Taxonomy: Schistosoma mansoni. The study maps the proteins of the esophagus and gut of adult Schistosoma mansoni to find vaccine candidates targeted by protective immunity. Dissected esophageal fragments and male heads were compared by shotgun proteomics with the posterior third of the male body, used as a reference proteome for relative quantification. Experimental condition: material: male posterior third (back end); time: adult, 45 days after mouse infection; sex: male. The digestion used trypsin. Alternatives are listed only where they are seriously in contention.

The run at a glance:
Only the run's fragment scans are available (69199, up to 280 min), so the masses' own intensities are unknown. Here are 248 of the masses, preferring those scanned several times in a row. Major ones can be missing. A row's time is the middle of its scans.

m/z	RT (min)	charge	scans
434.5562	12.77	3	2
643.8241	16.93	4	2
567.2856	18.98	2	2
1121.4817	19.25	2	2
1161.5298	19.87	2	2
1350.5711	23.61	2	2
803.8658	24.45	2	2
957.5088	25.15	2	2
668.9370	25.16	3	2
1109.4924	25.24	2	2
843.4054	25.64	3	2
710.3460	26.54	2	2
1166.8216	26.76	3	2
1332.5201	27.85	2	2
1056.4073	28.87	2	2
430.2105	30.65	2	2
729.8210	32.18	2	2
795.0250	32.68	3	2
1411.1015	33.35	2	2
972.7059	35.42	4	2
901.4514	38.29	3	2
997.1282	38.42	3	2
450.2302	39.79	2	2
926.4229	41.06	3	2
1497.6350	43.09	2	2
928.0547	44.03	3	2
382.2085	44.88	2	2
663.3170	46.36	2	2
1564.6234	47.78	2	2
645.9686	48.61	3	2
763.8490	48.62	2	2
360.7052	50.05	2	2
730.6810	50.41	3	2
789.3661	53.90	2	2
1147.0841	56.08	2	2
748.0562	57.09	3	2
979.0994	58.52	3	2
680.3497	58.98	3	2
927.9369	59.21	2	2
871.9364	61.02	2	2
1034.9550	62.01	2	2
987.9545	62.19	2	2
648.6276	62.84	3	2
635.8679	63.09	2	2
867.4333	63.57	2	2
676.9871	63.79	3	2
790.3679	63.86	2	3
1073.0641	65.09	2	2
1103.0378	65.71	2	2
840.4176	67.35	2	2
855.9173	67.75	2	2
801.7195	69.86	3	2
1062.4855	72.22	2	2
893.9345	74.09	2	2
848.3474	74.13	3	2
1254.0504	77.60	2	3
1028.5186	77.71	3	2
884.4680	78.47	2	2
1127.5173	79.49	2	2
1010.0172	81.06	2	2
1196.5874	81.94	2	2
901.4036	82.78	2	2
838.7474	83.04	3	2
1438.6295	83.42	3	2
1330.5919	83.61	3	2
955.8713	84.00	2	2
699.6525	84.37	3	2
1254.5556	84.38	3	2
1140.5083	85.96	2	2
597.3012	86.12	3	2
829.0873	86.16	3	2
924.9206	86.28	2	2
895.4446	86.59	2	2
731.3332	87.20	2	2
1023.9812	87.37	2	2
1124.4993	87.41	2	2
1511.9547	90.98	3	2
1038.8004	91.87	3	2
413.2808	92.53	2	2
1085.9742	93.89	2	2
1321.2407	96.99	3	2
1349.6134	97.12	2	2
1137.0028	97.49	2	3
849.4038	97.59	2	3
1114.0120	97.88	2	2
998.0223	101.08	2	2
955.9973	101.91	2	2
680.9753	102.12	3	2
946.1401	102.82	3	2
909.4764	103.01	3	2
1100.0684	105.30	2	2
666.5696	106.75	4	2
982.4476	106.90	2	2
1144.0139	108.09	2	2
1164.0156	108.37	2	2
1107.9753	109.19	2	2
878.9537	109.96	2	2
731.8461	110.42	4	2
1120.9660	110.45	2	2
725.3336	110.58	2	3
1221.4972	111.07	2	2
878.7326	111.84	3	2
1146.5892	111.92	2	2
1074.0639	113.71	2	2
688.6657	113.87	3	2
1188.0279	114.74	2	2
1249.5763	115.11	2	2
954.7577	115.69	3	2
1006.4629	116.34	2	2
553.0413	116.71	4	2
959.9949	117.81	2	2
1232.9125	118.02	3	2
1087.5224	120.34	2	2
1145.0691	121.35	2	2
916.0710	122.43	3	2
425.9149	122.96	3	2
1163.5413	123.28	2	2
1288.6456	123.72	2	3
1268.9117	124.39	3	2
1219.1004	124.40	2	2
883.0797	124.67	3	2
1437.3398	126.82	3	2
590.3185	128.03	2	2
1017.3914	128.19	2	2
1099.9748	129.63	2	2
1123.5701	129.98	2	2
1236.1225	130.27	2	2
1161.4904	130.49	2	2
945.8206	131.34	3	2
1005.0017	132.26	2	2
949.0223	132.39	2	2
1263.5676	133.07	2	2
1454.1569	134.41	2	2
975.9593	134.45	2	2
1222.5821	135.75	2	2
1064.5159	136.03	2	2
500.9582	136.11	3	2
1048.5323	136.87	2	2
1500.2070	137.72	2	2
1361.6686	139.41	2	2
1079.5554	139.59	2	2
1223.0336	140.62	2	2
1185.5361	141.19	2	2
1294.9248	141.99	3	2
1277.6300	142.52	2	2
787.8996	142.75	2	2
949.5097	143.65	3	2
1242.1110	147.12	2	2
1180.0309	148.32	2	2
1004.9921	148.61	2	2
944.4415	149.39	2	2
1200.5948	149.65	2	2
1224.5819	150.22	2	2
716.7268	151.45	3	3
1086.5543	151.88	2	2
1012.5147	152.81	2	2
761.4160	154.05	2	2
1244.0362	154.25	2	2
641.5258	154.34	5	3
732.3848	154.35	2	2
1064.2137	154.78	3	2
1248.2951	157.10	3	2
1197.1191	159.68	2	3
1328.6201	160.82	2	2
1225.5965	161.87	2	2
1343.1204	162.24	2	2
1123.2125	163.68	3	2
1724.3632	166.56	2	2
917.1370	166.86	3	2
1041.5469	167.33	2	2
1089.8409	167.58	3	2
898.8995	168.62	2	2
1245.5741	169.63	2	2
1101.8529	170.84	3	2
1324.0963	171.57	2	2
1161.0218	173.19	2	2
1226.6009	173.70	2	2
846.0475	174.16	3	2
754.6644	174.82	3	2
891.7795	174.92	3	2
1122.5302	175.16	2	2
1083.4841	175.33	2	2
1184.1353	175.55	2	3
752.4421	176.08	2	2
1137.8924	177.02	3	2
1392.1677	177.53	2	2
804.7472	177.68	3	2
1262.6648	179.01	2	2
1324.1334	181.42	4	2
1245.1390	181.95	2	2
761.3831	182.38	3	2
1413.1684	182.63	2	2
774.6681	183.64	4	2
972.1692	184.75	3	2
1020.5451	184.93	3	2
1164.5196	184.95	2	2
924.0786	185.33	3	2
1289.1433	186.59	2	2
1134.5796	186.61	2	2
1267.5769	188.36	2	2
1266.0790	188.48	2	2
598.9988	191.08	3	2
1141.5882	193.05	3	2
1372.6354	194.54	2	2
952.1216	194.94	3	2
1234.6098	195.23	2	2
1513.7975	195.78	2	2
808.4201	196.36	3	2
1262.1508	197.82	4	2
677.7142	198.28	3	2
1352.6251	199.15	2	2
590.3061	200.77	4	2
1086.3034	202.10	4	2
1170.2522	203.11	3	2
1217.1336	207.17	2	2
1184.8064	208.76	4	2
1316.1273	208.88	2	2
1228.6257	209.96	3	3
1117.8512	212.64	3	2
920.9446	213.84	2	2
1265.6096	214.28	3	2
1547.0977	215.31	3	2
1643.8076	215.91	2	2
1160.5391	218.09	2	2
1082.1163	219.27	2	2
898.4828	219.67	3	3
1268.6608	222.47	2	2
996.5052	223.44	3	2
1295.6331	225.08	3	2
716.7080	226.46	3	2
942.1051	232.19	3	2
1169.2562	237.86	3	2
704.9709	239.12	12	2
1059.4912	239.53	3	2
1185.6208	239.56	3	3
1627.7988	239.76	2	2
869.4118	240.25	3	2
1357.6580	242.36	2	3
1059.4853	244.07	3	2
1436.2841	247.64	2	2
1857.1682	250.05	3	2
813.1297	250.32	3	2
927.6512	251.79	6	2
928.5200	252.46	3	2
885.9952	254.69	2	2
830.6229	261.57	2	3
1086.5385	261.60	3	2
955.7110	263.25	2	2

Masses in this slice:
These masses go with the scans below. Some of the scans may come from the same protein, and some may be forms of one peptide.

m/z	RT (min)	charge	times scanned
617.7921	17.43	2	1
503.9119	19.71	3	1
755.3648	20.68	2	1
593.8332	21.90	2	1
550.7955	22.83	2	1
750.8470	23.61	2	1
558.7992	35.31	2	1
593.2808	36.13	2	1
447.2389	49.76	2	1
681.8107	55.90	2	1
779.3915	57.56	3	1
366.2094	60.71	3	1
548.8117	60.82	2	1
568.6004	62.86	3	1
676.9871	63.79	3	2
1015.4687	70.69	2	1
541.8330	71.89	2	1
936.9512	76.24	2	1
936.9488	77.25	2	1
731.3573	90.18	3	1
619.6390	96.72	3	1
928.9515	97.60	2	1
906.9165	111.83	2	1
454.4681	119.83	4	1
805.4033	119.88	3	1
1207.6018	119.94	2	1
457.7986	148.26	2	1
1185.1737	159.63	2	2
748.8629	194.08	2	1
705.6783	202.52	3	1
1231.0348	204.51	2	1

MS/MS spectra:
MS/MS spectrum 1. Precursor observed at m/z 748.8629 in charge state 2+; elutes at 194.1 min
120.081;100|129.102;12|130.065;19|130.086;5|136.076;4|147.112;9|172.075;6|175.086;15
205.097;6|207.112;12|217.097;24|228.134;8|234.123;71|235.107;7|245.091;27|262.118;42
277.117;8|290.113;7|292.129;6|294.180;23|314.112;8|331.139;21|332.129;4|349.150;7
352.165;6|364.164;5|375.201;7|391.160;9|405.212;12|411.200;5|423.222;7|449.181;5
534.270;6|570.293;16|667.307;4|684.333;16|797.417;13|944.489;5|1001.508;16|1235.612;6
Candidates: {"NFSFGFLNFEFK": "99%"}
Ions assigned: immonium F (120.081), y1-H2O (129.102), y1-NH3 (130.086), y1 (147.112), int FG (205.097), int FS-CO (207.112), int FS-H2O (217.097), int LN (228.134), a2 (234.123), int FS (235.107), b2-NH3 (245.091), b2 (262.118), int FE (277.117), int SFG (292.129), y2 (294.180), b3-H2O (331.139), b3 (349.150), int FGF (352.165), int FLN (375.201), int NFE (391.160), y3-H2O (405.212), y3 (423.222), y4 (570.293), y5-NH3 (667.307), y5 (684.333), y6 (797.417), y7 (944.489), y8 (1001.508), y10 (1235.612)

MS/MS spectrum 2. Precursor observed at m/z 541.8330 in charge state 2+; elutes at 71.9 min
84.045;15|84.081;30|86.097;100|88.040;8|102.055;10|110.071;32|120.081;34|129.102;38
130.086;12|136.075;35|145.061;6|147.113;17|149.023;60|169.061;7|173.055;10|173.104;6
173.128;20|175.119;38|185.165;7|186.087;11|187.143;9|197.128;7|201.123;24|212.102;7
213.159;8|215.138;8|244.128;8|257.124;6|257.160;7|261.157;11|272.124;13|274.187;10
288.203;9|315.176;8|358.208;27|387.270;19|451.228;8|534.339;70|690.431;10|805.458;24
Candidates: {"GQTIVLLPNK": "90%"}
Ions assigned: immonium Q-NH3 (84.045), immonium K-NH3 (84.081), immonium L/I (86.097), y1-H2O (129.102), y1-NH3 (130.086), y1 (147.113), b2-NH3 (169.061), b2 (186.087), y2-NH3 (244.128), y2 (261.157), y3 (358.208)

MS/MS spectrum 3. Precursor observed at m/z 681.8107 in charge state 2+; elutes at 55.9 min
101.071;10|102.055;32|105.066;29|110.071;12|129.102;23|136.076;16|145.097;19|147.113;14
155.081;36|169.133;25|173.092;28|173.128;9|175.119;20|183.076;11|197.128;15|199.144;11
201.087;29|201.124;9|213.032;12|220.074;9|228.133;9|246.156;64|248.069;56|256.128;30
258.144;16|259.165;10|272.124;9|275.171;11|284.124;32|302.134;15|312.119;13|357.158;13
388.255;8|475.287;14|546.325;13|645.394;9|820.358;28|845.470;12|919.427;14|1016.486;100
Candidates: {"SC(cam)VPVC(cam)VEADAR": "99%"}
Ions assigned: immonium E (102.055), y1 (175.119), a2 (220.074), y2 (246.156), b2 (248.069), int C(cam)VP (357.158), y7 (820.358), y8 (919.427), y9 (1016.486)

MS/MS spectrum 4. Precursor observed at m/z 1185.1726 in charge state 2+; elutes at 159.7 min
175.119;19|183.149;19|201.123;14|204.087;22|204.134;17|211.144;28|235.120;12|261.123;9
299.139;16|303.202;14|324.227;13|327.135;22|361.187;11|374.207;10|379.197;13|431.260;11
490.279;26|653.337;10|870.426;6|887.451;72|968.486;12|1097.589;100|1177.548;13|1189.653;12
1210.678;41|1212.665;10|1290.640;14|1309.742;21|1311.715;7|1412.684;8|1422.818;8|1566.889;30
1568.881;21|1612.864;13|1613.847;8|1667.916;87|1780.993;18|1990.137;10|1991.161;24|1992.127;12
Candidates: {"SKYPLITGSLVLPIPHYPAFR": "99%"}
Ions assigned: y1 (175.119), int PL-CO (183.149), int SL (201.123), int PL (211.144), int PH (235.120), int YP (261.123), int PLI (324.227), b3-H2O (361.187), int YPL (374.207), b3 (379.197), y4 (490.279), y5 (653.337), y7-NH3 (870.426), y7 (887.451), y9 (1097.589), y10 (1210.678), y11 (1309.742), y12 (1422.818), y14 (1566.889), y15 (1667.916), y16 (1780.993), y18 (1991.161)

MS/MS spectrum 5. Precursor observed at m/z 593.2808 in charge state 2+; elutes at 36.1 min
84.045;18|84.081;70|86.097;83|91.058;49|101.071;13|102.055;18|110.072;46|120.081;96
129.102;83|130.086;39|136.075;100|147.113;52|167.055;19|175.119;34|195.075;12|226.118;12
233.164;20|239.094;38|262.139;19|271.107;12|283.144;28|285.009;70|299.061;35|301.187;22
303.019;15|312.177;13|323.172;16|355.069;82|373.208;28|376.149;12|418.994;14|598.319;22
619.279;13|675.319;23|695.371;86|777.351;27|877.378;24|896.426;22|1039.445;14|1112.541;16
Candidates: {"RGEFETGFDK": "90%"}
Ions assigned: immonium E-H2O (84.045), immonium K-NH3 (84.081), immonium E (102.055), immonium F (120.081), y1-H2O (129.102), y1-NH3 (130.086), y1 (147.113), y2 (262.139), b5 (619.279), b7 (777.351), b9 (1039.445)

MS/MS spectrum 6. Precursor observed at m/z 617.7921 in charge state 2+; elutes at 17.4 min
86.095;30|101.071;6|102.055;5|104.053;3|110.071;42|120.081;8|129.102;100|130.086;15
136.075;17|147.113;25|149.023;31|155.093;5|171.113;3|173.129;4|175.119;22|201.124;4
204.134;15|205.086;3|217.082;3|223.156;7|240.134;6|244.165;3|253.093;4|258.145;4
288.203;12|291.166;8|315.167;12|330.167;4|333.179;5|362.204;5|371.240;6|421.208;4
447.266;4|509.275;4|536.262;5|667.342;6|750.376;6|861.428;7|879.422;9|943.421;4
Candidates: {"YKEM(ox)GTFASGK": "99%"}
Ions assigned: immonium E (102.055), immonium M (104.053), immonium F (120.081), y1-H2O (129.102), y1-NH3 (130.086), immonium Y (136.075), y1 (147.113), y2 (204.134), y3 (291.166), y4 (362.204), b3 (421.208), y5 (509.275), y10++ (536.262), y7 (667.342), y8-CH4SO (750.376), y9-CH4SO (879.422), y9 (943.421)

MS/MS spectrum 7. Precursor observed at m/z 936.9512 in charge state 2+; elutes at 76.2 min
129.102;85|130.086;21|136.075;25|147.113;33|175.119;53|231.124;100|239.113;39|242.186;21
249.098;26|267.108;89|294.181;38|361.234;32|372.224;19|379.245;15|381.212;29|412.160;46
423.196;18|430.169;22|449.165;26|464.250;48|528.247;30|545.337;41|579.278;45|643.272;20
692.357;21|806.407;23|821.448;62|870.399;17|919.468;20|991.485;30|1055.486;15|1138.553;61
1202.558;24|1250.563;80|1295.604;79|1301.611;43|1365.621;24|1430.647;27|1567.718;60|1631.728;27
Candidates: {"LKHEYFNANLDM(ox)SFK": "99%"}
Ions assigned: y1-H2O (129.102), y1-NH3 (130.086), immonium Y (136.075), y1 (147.113), b2 (242.186), y2 (294.181), b3-H2O (361.234), b3 (379.245), y3 (381.212), int HEY-H2O (412.160), int HEY (430.169), y4-CH4SO (464.250), y4 (528.247), y5-CH4SO (579.278), y5 (643.272), y6-CH4SO (692.357), y7-CH4SO (806.407), y7 (870.399), y9-CH4SO (991.485), y9 (1055.486), y10-CH4SO (1138.553), y10 (1202.558), y11-CH4SO (1301.611), y11 (1365.621), y13-CH4SO (1567.718), y13 (1631.728)

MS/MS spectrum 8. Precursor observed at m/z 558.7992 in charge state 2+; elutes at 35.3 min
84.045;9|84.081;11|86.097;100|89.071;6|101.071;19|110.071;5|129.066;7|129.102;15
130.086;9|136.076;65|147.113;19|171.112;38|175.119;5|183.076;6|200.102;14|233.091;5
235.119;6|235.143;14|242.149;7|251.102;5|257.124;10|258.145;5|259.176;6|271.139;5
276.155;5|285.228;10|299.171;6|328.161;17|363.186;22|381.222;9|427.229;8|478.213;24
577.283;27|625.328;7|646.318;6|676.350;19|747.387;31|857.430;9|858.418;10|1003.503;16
Candidates: {"IGAQAVVDSEK": "99%"}
Ions assigned: immonium E-H2O (84.045), immonium K-NH3 (84.081), immonium L/I (86.097), immonium Q (101.071), int GA (129.066), y1-H2O (129.102), y1-NH3 (130.086), y1 (147.113), b2 (171.112), int AQ (200.102), b3 (242.149), int GAQ (257.124), y2-H2O (258.145), int AQA (271.139), y2 (276.155), int QAV (299.171), int GAQA (328.161), y3 (363.186), y4 (478.213), y5 (577.283), y6 (676.350), y7 (747.387), y8-H2O (857.430), y8-NH3 (858.418), y10 (1003.503)

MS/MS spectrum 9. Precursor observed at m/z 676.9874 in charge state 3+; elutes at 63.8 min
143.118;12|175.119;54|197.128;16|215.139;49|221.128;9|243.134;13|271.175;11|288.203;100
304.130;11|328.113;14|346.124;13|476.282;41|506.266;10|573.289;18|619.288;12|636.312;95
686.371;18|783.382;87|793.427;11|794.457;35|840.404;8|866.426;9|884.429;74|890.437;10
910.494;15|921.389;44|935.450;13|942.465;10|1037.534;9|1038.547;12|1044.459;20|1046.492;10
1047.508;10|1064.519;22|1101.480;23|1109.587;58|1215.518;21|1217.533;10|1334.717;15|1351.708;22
Candidates: {"VKDTEIQNGC(cam)TFC(cam)STIR": "99%"}
Ions assigned: y1 (175.119), int TI-H2O (197.128), int TI (215.139), int EI (243.134), y2-NH3 (271.175), y2 (288.203), int DTE-H2O (328.113), int DTE (346.124), y4 (476.282), b5 (573.289), y5-NH3 (619.288), y5 (636.312), b6 (686.371), y6 (783.382), y7-H2O (866.426), y7 (884.429), y8 (1044.459), y9 (1101.480), y10 (1215.518)

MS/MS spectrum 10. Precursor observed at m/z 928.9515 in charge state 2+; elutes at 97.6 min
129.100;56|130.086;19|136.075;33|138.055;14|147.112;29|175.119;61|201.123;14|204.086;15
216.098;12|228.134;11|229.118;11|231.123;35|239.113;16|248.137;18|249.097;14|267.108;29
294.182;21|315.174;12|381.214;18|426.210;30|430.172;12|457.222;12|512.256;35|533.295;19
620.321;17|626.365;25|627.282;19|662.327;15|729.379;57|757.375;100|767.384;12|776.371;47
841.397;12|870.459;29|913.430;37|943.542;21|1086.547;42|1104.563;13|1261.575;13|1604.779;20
Relative to scan 7, this peptide measures about 16.00 Da lighter. The peaks in common include scan 7's y1, y2 and y3. Moved by the same mass: that scan's y4 to 512.256, y5 to 627.282.
Candidates: {"LKHEYFNANLDMSFK": "90%"}
Ions assigned: y1-NH3 (130.086), immonium Y (136.075), y1 (147.112), y2 (294.182), y3 (381.214), y4 (512.256), y5 (627.282)

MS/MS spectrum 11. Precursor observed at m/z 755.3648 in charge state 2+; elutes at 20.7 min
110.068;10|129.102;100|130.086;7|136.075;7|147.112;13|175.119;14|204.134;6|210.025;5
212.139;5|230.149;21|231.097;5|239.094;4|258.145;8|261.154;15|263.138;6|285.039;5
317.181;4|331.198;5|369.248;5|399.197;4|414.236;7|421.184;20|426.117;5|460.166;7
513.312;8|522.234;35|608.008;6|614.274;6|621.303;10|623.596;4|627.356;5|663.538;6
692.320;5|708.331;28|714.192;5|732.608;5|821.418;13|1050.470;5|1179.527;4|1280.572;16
Candidates: {"TKTENDISVTC(cam)GGK": "99%"}
Ions assigned: y1-H2O (129.102), y1-NH3 (130.086), y1 (147.112), y2 (204.134), b2-H2O (212.139), b2 (230.149), int TE (231.097), y3 (261.154), b3 (331.198), y4 (421.184), int TEND (460.166), y5 (522.234), y6 (621.303), y7 (708.331), y8 (821.418), y11 (1179.527), y12 (1280.572)

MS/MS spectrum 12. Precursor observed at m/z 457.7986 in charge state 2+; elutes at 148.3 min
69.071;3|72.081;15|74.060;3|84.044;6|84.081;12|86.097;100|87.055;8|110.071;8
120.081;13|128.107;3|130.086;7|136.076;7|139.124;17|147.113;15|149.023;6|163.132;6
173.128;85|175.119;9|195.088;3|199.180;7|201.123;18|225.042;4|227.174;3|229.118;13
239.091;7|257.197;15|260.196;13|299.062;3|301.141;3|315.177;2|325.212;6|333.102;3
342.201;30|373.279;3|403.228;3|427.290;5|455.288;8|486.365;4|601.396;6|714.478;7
Candidates: {"SLIDLIIK": "99%"}
Ions assigned: immonium K-NH3 (84.081), immonium L/I (86.097), y1-NH3 (130.086), y1 (147.113), a2 (173.128), int LI-CO (199.180), b2 (201.123), int LI (227.174), int ID (229.118), y2 (260.196), int LID (342.201), y3 (373.279), int LIDL (455.288), y4 (486.365), y5 (601.396), y6 (714.478)

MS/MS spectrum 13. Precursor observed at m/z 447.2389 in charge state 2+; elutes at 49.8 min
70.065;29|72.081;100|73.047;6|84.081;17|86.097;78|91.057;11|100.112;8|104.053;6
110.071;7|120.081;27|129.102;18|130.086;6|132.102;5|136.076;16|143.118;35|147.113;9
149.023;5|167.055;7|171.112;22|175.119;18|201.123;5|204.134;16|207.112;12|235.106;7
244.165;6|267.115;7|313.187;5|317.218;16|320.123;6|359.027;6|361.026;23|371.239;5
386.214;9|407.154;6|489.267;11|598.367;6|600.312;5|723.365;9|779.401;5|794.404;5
Candidates: {"VASFGDLGK": "99%"}
Ions assigned: immonium V (72.081), immonium K-NH3 (84.081), immonium L/I (86.097), immonium F (120.081), y1-H2O (129.102), y1-NH3 (130.086), a2 (143.118), y1 (147.113), b2 (171.112), y2 (204.134), int SF-CO (207.112), int SF (235.106), y3 (317.218), int FGD (320.123), int SFGD (407.154), y5 (489.267), y7 (723.365), y8 (794.404)

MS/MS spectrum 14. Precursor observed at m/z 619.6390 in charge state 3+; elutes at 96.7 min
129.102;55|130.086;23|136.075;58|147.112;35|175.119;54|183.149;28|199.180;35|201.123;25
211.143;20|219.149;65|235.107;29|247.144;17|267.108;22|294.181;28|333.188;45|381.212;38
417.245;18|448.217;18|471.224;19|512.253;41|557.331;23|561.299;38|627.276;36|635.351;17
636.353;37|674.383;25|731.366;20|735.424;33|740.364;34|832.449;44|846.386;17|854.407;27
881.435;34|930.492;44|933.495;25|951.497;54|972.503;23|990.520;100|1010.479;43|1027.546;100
The same neutral mass as scan 10, at another charge. Shared peaks include scan 10's y1, y2, y3, y4 and y5.
Candidates: {"LKHEYFNANLDMSFK": "99%"}
Ions assigned: y1-H2O (129.102), y1-NH3 (130.086), immonium Y (136.075), y1 (147.112), y2 (294.181), y3 (381.212), y4 (512.253), y5 (627.276), y6 (740.364), y7 (854.407)

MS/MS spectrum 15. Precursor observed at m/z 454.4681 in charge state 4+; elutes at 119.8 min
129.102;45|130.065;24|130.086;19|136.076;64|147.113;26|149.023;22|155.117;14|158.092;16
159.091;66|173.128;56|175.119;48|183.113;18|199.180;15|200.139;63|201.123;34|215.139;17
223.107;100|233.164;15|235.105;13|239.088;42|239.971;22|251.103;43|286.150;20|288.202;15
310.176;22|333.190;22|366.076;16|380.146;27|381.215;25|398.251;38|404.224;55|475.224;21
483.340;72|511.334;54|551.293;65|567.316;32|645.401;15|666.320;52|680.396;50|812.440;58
Candidates: unidentified
A peptide near this m/z would explain some peaks: RLQLWDFATGR [z=3] - y1 (175.119), y3 (333.190), b3 (398.251), y4 (404.224), b4 (511.334), y5 (551.293), y6 (666.320), b6 (812.440)

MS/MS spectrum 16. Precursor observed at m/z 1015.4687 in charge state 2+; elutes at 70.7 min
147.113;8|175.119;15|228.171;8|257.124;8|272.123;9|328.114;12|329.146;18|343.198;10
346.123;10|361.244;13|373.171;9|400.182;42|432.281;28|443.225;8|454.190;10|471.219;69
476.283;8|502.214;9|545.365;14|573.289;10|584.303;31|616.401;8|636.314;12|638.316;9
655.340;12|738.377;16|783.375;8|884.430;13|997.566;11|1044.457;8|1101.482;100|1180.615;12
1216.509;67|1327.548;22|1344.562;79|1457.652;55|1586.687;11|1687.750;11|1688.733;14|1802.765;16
Against scan 9, this peptide measures about 0.98 Da heavier. Recurring here: that scan's b5, y1, y4, y5, y6, y7, y8 and y9. Shifted by that mass: scan 9's y10 to 1216.509.
Candidates: {"VKDTEIQN(deam)GC(cam)TFC(cam)STIR": "99%"}
Ions assigned: y1 (175.119), b2 (228.171), int DTE-H2O (328.114), b3 (343.198), int DTE (346.123), y4 (476.283), b5 (573.289), y5 (636.314), y6 (783.375), y7 (884.430), y8 (1044.457), y9 (1101.482), y10 (1216.509), y11-NH3 (1327.548), y11 (1344.562), y12 (1457.652), y13 (1586.687), y14 (1687.750), y15 (1802.765)

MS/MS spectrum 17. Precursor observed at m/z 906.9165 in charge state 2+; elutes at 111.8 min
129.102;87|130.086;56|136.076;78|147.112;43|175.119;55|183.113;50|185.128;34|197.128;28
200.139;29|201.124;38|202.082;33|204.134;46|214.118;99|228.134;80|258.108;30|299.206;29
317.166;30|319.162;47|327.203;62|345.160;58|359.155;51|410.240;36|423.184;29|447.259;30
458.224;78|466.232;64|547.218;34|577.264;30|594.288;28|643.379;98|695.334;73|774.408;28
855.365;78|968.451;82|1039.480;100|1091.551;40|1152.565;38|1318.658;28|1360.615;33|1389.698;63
Candidates: {"LNSDAC(cam)LALC(cam)TQFDGK": "99%"}
Ions assigned: y1-H2O (129.102), y1-NH3 (130.086), y1 (147.112), a2 (200.139), y2 (204.134), b2 (228.134), y3 (319.162), int AC(cam)L (345.160), y4 (466.232), y5-NH3 (577.264), y5 (594.288), y6 (695.334), y7 (855.365), y8 (968.451), y9 (1039.480), y10 (1152.565)

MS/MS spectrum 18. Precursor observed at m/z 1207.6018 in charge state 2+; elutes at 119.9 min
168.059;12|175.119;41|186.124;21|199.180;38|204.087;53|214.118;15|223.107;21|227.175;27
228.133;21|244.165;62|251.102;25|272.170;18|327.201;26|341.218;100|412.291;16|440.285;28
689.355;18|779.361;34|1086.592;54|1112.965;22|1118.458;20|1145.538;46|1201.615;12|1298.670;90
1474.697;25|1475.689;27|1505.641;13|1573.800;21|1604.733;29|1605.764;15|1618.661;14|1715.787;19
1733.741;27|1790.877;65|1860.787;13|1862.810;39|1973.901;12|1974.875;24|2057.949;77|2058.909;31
Candidates: {"LINVLEEETEVGSERDEDLPK": "90%"}
Ions assigned: a2 (199.180), b2 (227.175), y2 (244.165), int INV (327.201), b3 (341.218), a4 (412.291), b4 (440.285), y10 (1145.538), y13 (1474.697), y13 M+1 (1475.689), b18 (2057.949)

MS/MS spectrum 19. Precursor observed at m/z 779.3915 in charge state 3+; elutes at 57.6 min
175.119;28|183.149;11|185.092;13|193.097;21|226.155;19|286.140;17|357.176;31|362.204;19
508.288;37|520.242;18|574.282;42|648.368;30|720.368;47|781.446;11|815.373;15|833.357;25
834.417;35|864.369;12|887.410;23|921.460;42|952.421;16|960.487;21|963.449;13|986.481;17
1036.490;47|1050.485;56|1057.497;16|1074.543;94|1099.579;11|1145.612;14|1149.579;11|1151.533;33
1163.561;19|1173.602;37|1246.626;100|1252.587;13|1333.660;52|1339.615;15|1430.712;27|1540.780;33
Candidates: {"KLHEDLSHNVLVTM(ox)EPDSGAK": "90%"}
Ions assigned: y4 (362.204), b4 (508.288), y6 (574.282), y9-CH4SO (887.410), b16-H2O++ (921.460), b8 (960.487), y10-CH4SO (986.481), y10 (1050.485), b9-NH3 (1057.497), b9 (1074.543), a10 (1145.612), y11 (1163.561), b10 (1173.602)
Likely co-fragmented peptide: KPSPIDSADVSSLSR [z=2] - y1 (175.119), b2 (226.155), y6 (648.368), y10 (1036.490), y11 (1149.579), y12 (1246.626), y13 (1333.660), y14 (1430.712)

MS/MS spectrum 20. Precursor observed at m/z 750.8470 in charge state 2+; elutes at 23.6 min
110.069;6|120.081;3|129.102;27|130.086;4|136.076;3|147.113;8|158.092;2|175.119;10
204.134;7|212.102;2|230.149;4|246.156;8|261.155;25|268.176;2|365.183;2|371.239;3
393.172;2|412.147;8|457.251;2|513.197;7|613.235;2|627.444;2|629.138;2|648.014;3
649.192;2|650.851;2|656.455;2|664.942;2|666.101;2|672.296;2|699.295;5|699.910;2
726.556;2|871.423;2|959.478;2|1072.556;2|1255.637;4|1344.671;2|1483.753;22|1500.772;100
Against scan 11, this peptide measures about 9.04 Da lighter. The peaks in common include scan 11's b2, y1, y2 and y3. Shifted by that mass: that scan's y4 to 412.147, y5 to 513.197, y7 to 699.295.
Candidates: {"TKTENDISVTC(triox)GGK": "90%"}
Ions assigned: y1-H2O (129.102), y1-NH3 (130.086), y1 (147.113), y2 (204.134), b2 (230.149), y3 (261.155), y4 (412.147), y5 (513.197), y7 (699.295)

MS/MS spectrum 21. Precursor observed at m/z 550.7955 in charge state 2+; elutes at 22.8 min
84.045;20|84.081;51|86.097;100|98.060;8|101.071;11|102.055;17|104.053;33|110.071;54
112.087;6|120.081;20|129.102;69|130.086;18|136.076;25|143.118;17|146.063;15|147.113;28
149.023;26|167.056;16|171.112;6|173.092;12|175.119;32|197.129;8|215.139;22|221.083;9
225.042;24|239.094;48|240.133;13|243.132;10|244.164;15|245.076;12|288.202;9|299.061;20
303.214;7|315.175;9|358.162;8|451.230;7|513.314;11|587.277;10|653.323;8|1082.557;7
Candidates: {"LEDELEKPK": "99%"}
Ions assigned: immonium E-H2O (84.045), immonium K-NH3 (84.081), immonium L/I (86.097), immonium E (102.055), y1-H2O (129.102), y1-NH3 (130.086), y1 (147.113), a2 (215.139), b2 (243.132), y2 (244.164), b3 (358.162)

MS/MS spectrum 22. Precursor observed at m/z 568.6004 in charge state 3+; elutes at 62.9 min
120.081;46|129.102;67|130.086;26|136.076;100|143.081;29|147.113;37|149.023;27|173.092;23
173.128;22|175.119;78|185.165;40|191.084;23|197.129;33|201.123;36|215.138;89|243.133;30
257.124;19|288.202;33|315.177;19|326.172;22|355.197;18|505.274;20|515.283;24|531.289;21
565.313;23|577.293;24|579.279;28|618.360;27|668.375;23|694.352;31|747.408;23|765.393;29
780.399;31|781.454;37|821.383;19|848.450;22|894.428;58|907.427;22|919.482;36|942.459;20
Candidates: {"VIVC(cam)EC(cam)YPDNLGHK": "60%"}
Ions assigned: y1-H2O (129.102), y1-NH3 (130.086), immonium Y (136.076), y1 (147.113), a2 (185.165), y7 (780.399)

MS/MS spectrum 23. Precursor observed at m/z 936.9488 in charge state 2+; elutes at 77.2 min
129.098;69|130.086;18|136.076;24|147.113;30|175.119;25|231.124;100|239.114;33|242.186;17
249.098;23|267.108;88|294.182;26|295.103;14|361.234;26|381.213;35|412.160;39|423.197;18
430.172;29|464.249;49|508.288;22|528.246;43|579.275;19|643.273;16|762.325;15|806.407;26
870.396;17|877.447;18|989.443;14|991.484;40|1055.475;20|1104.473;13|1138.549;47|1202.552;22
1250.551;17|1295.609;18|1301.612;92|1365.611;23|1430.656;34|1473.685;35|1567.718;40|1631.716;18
The same precursor as scan 7. The peaks in common include scan 7's y3, y4, y5, y7, y9, y10, y11 and y13.
Candidates: {"LKHEYFNANLDM(ox)SFK": "99%"}
Ions assigned: y1-NH3 (130.086), immonium Y (136.076), y1 (147.113), b2 (242.186), y2 (294.182), b3-H2O (361.234), y3 (381.213), int HEY-H2O (412.160), int HEY (430.172), y4-CH4SO (464.249), b4 (508.288), y4 (528.246), y5-CH4SO (579.275), y5 (643.273), y7-CH4SO (806.407), y7 (870.396), y9-CH4SO (991.484), y9 (1055.475), y10-CH4SO (1138.549), y10 (1202.552), y11-CH4SO (1301.612), y11 (1365.611), y12-CH4SO (1430.656), y13-CH4SO (1567.718), y13 (1631.716)

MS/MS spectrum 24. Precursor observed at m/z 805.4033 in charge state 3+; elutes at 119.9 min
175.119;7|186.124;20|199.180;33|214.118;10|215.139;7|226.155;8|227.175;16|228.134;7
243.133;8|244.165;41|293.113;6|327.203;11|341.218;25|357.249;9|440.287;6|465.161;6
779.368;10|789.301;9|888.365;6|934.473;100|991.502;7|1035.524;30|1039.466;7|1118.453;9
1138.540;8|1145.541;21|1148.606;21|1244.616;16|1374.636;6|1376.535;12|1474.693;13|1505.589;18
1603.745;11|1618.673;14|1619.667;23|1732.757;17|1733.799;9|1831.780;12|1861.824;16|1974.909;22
Same neutral mass as scan 18, at another charge and at about the same time. Recurring here: that scan's b2, b3, b4, y2, y10 and y13.
Candidates: {"LINVLEEETEVGSERDEDLPK": "99%"}
Ions assigned: a2 (199.180), y2-H2O (226.155), b2 (227.175), y2 (244.165), int INV (327.203), b3 (341.218), y3 (357.249), b4 (440.287), y10 (1145.541), y11 (1244.616), y13 (1474.693), y14 (1603.745), y16 (1861.824), y17 (1974.909)

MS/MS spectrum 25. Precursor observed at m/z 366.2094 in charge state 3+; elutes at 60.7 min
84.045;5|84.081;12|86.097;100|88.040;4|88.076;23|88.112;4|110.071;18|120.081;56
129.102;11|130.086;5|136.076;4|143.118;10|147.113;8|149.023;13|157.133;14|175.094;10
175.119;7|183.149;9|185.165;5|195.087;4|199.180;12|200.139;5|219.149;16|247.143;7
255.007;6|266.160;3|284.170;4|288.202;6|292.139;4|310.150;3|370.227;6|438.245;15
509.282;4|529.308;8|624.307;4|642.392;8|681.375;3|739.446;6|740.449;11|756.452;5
Candidates: {"FVLIDAPGHK": "99%"}
Ions assigned: immonium K-NH3 (84.081), immonium L/I (86.097), immonium D (88.040), immonium H (110.071), immonium F (120.081), y1-H2O (129.102), y1-NH3 (130.086), y1 (147.113), int GH (195.087), a2 (219.149), b2 (247.143), y2-H2O (266.160), y2 (284.170), int PGH (292.139), y4 (438.245), y5 (509.282), y6 (624.307)

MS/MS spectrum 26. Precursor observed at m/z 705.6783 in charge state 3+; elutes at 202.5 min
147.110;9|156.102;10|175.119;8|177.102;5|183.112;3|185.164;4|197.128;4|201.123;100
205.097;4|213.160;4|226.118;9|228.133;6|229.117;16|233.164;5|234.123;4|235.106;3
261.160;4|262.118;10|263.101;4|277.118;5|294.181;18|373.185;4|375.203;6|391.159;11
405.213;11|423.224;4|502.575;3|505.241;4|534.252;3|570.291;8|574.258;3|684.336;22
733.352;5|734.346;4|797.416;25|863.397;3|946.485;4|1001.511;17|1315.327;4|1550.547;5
Compared with scan 1, the neutral mass is about 618.30 Da heavier. The peaks in common include that scan's y1, y2, y3, y4, y5, y6 and y8.
Candidates: {"DIFDKNFSFGFLNFEFK": "99%"}
Ions assigned: y1 (147.110), int FG-CO (177.102), a2 (201.123), int FG (205.097), int LN (228.133), b2 (229.117), int IF-CO (233.164), int NF-CO (234.123), int FS (235.106), int IF (261.160), int NF (262.118), int FD (263.101), int FE (277.118), y2 (294.181), int FLN (375.203), int NFE (391.159), y3-H2O (405.213), y3 (423.224), int FDKN (505.241), y4 (570.291), y5 (684.336), b6 (733.352), y6 (797.416), b7-NH3 (863.397), y8 (1001.511)

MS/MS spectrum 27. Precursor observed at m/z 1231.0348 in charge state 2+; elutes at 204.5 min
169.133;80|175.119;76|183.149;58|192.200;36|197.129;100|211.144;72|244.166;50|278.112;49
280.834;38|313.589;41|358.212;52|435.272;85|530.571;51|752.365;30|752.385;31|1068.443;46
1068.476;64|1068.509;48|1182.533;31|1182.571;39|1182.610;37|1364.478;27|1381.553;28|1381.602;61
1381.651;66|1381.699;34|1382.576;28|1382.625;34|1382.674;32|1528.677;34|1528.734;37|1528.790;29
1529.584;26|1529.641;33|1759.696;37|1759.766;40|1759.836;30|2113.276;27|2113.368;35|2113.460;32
Candidates: {"YNFDYTEFAEISNDAMDFIR": "90%"}
Ions assigned: y1 (175.119), b2 (278.112), y3 (435.272), y6 (752.385), y9 (1068.476), y12 (1381.651), y13 (1528.734)

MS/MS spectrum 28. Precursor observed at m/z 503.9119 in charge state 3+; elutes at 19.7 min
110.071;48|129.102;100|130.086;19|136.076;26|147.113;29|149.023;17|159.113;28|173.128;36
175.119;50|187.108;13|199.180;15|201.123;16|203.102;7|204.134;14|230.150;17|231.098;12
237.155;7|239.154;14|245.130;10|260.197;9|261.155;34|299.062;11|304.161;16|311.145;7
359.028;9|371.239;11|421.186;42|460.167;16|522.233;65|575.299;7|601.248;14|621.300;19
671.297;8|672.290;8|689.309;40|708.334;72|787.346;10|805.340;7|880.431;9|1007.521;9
The same neutral mass as scan 11, in a different charge state. The peaks in common include that scan's b2, y1, y2, y3, y4, y5, y6 and y7.
Candidates: {"TKTENDISVTC(cam)GGK": "99%"}
Ions assigned: y1-H2O (129.102), y1-NH3 (130.086), y1 (147.113), int IS-CO (173.128), y2-NH3 (187.108), int IS (201.123), int TE-CO (203.102), y2 (204.134), b2 (230.150), int TE (231.098), y3 (261.155), y4 (421.186), int TEND (460.167), y5 (522.233), y6 (621.300), b6-H2O (671.297), b6 (689.309), y7 (708.334)

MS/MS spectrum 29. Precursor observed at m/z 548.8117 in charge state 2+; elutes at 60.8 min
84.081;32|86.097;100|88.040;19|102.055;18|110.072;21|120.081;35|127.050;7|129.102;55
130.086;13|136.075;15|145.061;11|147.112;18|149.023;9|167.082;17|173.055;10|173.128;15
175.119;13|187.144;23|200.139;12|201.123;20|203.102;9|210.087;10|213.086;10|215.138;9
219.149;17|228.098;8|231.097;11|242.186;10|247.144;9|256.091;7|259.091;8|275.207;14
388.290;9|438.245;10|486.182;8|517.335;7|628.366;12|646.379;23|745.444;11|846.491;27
The same neutral mass as scan 25, in a different charge state and at about the same time. Shared peaks include scan 25's b2, y1 and y4.
Candidates: {"FVLIDAPGHK": "90%"}
Ions assigned: immonium K-NH3 (84.081), immonium L/I (86.097), immonium D (88.040), immonium H (110.072), immonium F (120.081), y1-H2O (129.102), y1-NH3 (130.086), y1 (147.112), a2 (219.149), b2 (247.144), y4 (438.245)

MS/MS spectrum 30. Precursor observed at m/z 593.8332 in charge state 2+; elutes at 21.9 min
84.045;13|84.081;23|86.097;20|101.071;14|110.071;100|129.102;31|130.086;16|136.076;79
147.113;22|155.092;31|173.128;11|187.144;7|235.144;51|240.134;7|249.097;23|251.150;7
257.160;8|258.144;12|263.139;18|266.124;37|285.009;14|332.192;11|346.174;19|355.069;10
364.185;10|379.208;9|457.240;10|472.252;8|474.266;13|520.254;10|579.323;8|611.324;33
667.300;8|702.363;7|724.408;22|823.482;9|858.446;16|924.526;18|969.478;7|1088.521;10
Candidates: {"VYTVIHQAQK": "99%"}
Ions assigned: immonium Q-NH3 (84.045), immonium K-NH3 (84.081), immonium L/I (86.097), immonium Q (101.071), immonium H (110.071), y1-H2O (129.102), y1-NH3 (130.086), immonium Y (136.076), y1 (147.113), a2 (235.144), int IH (251.150), y2-H2O (257.160), y2-NH3 (258.144), b2 (263.139), int HQ (266.124), b3-H2O (346.174), b3 (364.185), int IHQ (379.208), y4-NH3 (457.240), y4 (474.266), y5 (611.324), y6 (724.408), y7 (823.482), y8 (924.526)

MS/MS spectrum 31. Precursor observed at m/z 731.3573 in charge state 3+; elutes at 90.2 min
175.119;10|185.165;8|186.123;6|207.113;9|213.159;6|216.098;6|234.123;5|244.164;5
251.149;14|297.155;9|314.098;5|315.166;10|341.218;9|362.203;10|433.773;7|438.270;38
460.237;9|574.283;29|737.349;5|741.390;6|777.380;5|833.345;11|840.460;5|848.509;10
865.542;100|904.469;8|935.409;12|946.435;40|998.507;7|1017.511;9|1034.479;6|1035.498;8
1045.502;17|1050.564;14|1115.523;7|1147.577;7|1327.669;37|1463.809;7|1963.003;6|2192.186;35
Candidates: {"LHEDLSHNVLVTMEPDSGAK": "90%"}
Ions assigned: int SGA (216.098), b2 (251.149), y4 (362.203), y6 (574.283), y9 (935.409), b8 (946.435), a9 (1017.511), y10 (1034.479), b9 (1045.502)

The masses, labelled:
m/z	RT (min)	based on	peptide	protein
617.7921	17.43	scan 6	YKEM(ox)GTFASGK	Tr-type G domain-containing protein (G4V5Z8)
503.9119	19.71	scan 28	TKTENDISVTC(cam)GGK	Voltage-dependent anion-selective channel,putative (G4M1U8)
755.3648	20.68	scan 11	TKTENDISVTC(cam)GGK	Voltage-dependent anion-selective channel,putative (G4M1U8)
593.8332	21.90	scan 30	VYTVIHQAQK	Large ribosomal subunit protein uL29 (G4V5M1)
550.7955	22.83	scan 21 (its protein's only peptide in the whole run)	LEDELEKPK	Spliceosome-associated protein, putative (A0A3Q0KK75) (rests on one peptide)
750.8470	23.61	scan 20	TKTENDISVTC(triox)GGK	Voltage-dependent anion-selective channel,putative (G4M1U8)
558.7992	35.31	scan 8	IGAQAVVDSEK	Voltage-dependent anion-selective channel,putative (G4M1U8)
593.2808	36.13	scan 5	RGEFETGFDK	Tr-type G domain-containing protein (G4V5Z8)
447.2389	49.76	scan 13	VASFGDLGK	Voltage-dependent anion-selective channel,putative (G4M1U8)
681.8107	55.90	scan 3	SC(cam)VPVC(cam)VEADAR	UPAR/Ly6 domain-containing protein (A0A3Q0KD07)
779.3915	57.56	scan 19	KLHEDLSHNVLVTM(ox)EPDSGAK	Voltage-dependent anion-selective channel,putative (G4M1U8)
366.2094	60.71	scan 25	FVLIDAPGHK	Tr-type G domain-containing protein (G4V5Z8)
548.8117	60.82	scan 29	FVLIDAPGHK	Tr-type G domain-containing protein (G4V5Z8)
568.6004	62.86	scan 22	VIVC(cam)EC(cam)YPDNLGHK (uncertain)	Translation initiation factor eIF2B subunit beta (A0A3Q0KCL1), if the peptide is right
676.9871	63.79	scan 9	VKDTEIQNGC(cam)TFC(cam)STIR	UPAR/Ly6 domain-containing protein (A0A3Q0KD07)
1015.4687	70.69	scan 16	VKDTEIQN(deam)GC(cam)TFC(cam)STIR	UPAR/Ly6 domain-containing protein (A0A3Q0KD07)
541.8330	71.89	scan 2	GQTIVLLPNK	Tr-type G domain-containing protein (G4V5Z8)
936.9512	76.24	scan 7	LKHEYFNANLDM(ox)SFK	Voltage-dependent anion-selective channel,putative (G4M1U8)
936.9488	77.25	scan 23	LKHEYFNANLDM(ox)SFK	Voltage-dependent anion-selective channel,putative (G4M1U8)
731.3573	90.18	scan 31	LHEDLSHNVLVTMEPDSGAK	Voltage-dependent anion-selective channel,putative (G4M1U8)
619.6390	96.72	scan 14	LKHEYFNANLDMSFK	Voltage-dependent anion-selective channel,putative (G4M1U8)
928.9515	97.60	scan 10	LKHEYFNANLDMSFK	Voltage-dependent anion-selective channel,putative (G4M1U8)
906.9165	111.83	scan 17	LNSDAC(cam)LALC(cam)TQFDGK	Voltage-dependent anion-selective channel,putative (G4M1U8)
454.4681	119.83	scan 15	unassigned	-
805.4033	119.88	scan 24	LINVLEEETEVGSERDEDLPK	Tr-type G domain-containing protein (G4V5Z8)
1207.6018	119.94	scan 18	LINVLEEETEVGSERDEDLPK	Tr-type G domain-containing protein (G4V5Z8)
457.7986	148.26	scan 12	SLIDLIIK	Translation initiation factor eIF2B subunit beta (A0A3Q0KCL1)
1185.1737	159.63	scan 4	SKYPLITGSLVLPIPHYPAFR	Voltage-dependent anion-selective channel,putative (G4M1U8)
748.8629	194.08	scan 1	NFSFGFLNFEFK	Voltage-dependent anion-selective channel,putative (G4M1U8)
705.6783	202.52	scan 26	DIFDKNFSFGFLNFEFK	Voltage-dependent anion-selective channel,putative (G4M1U8)
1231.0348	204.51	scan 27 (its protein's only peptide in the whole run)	YNFDYTEFAEISNDAMDFIR	Serine/threonine kinase (A0A3Q0KKC3) (rests on one peptide)

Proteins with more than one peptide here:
- Scans 1, 4, 7, 8, 10, 11, 13, 14, 17, 19, 20, 23, 26, 28 and 31: 10 peptides of Voltage-dependent anion-selective channel,putative (G4M1U8). These scans cover residues 2-10, 14-44, 87-107, 115-161 and 250-265 of its 282 residues.
- Scans 2, 5, 6, 18, 24, 25 and 29: 5 peptides of Tr-type G domain-containing protein (G4V5Z8). These scans cover residues 57-77, 168-177, 201-210, 326-336 and 345-354 of its 517 residues.
- Scans 3, 9 and 16: 2 peptides of UPAR/Ly6 domain-containing protein (A0A3Q0KD07). These scans cover residues 42-58 and 71-82 of its 126 residues.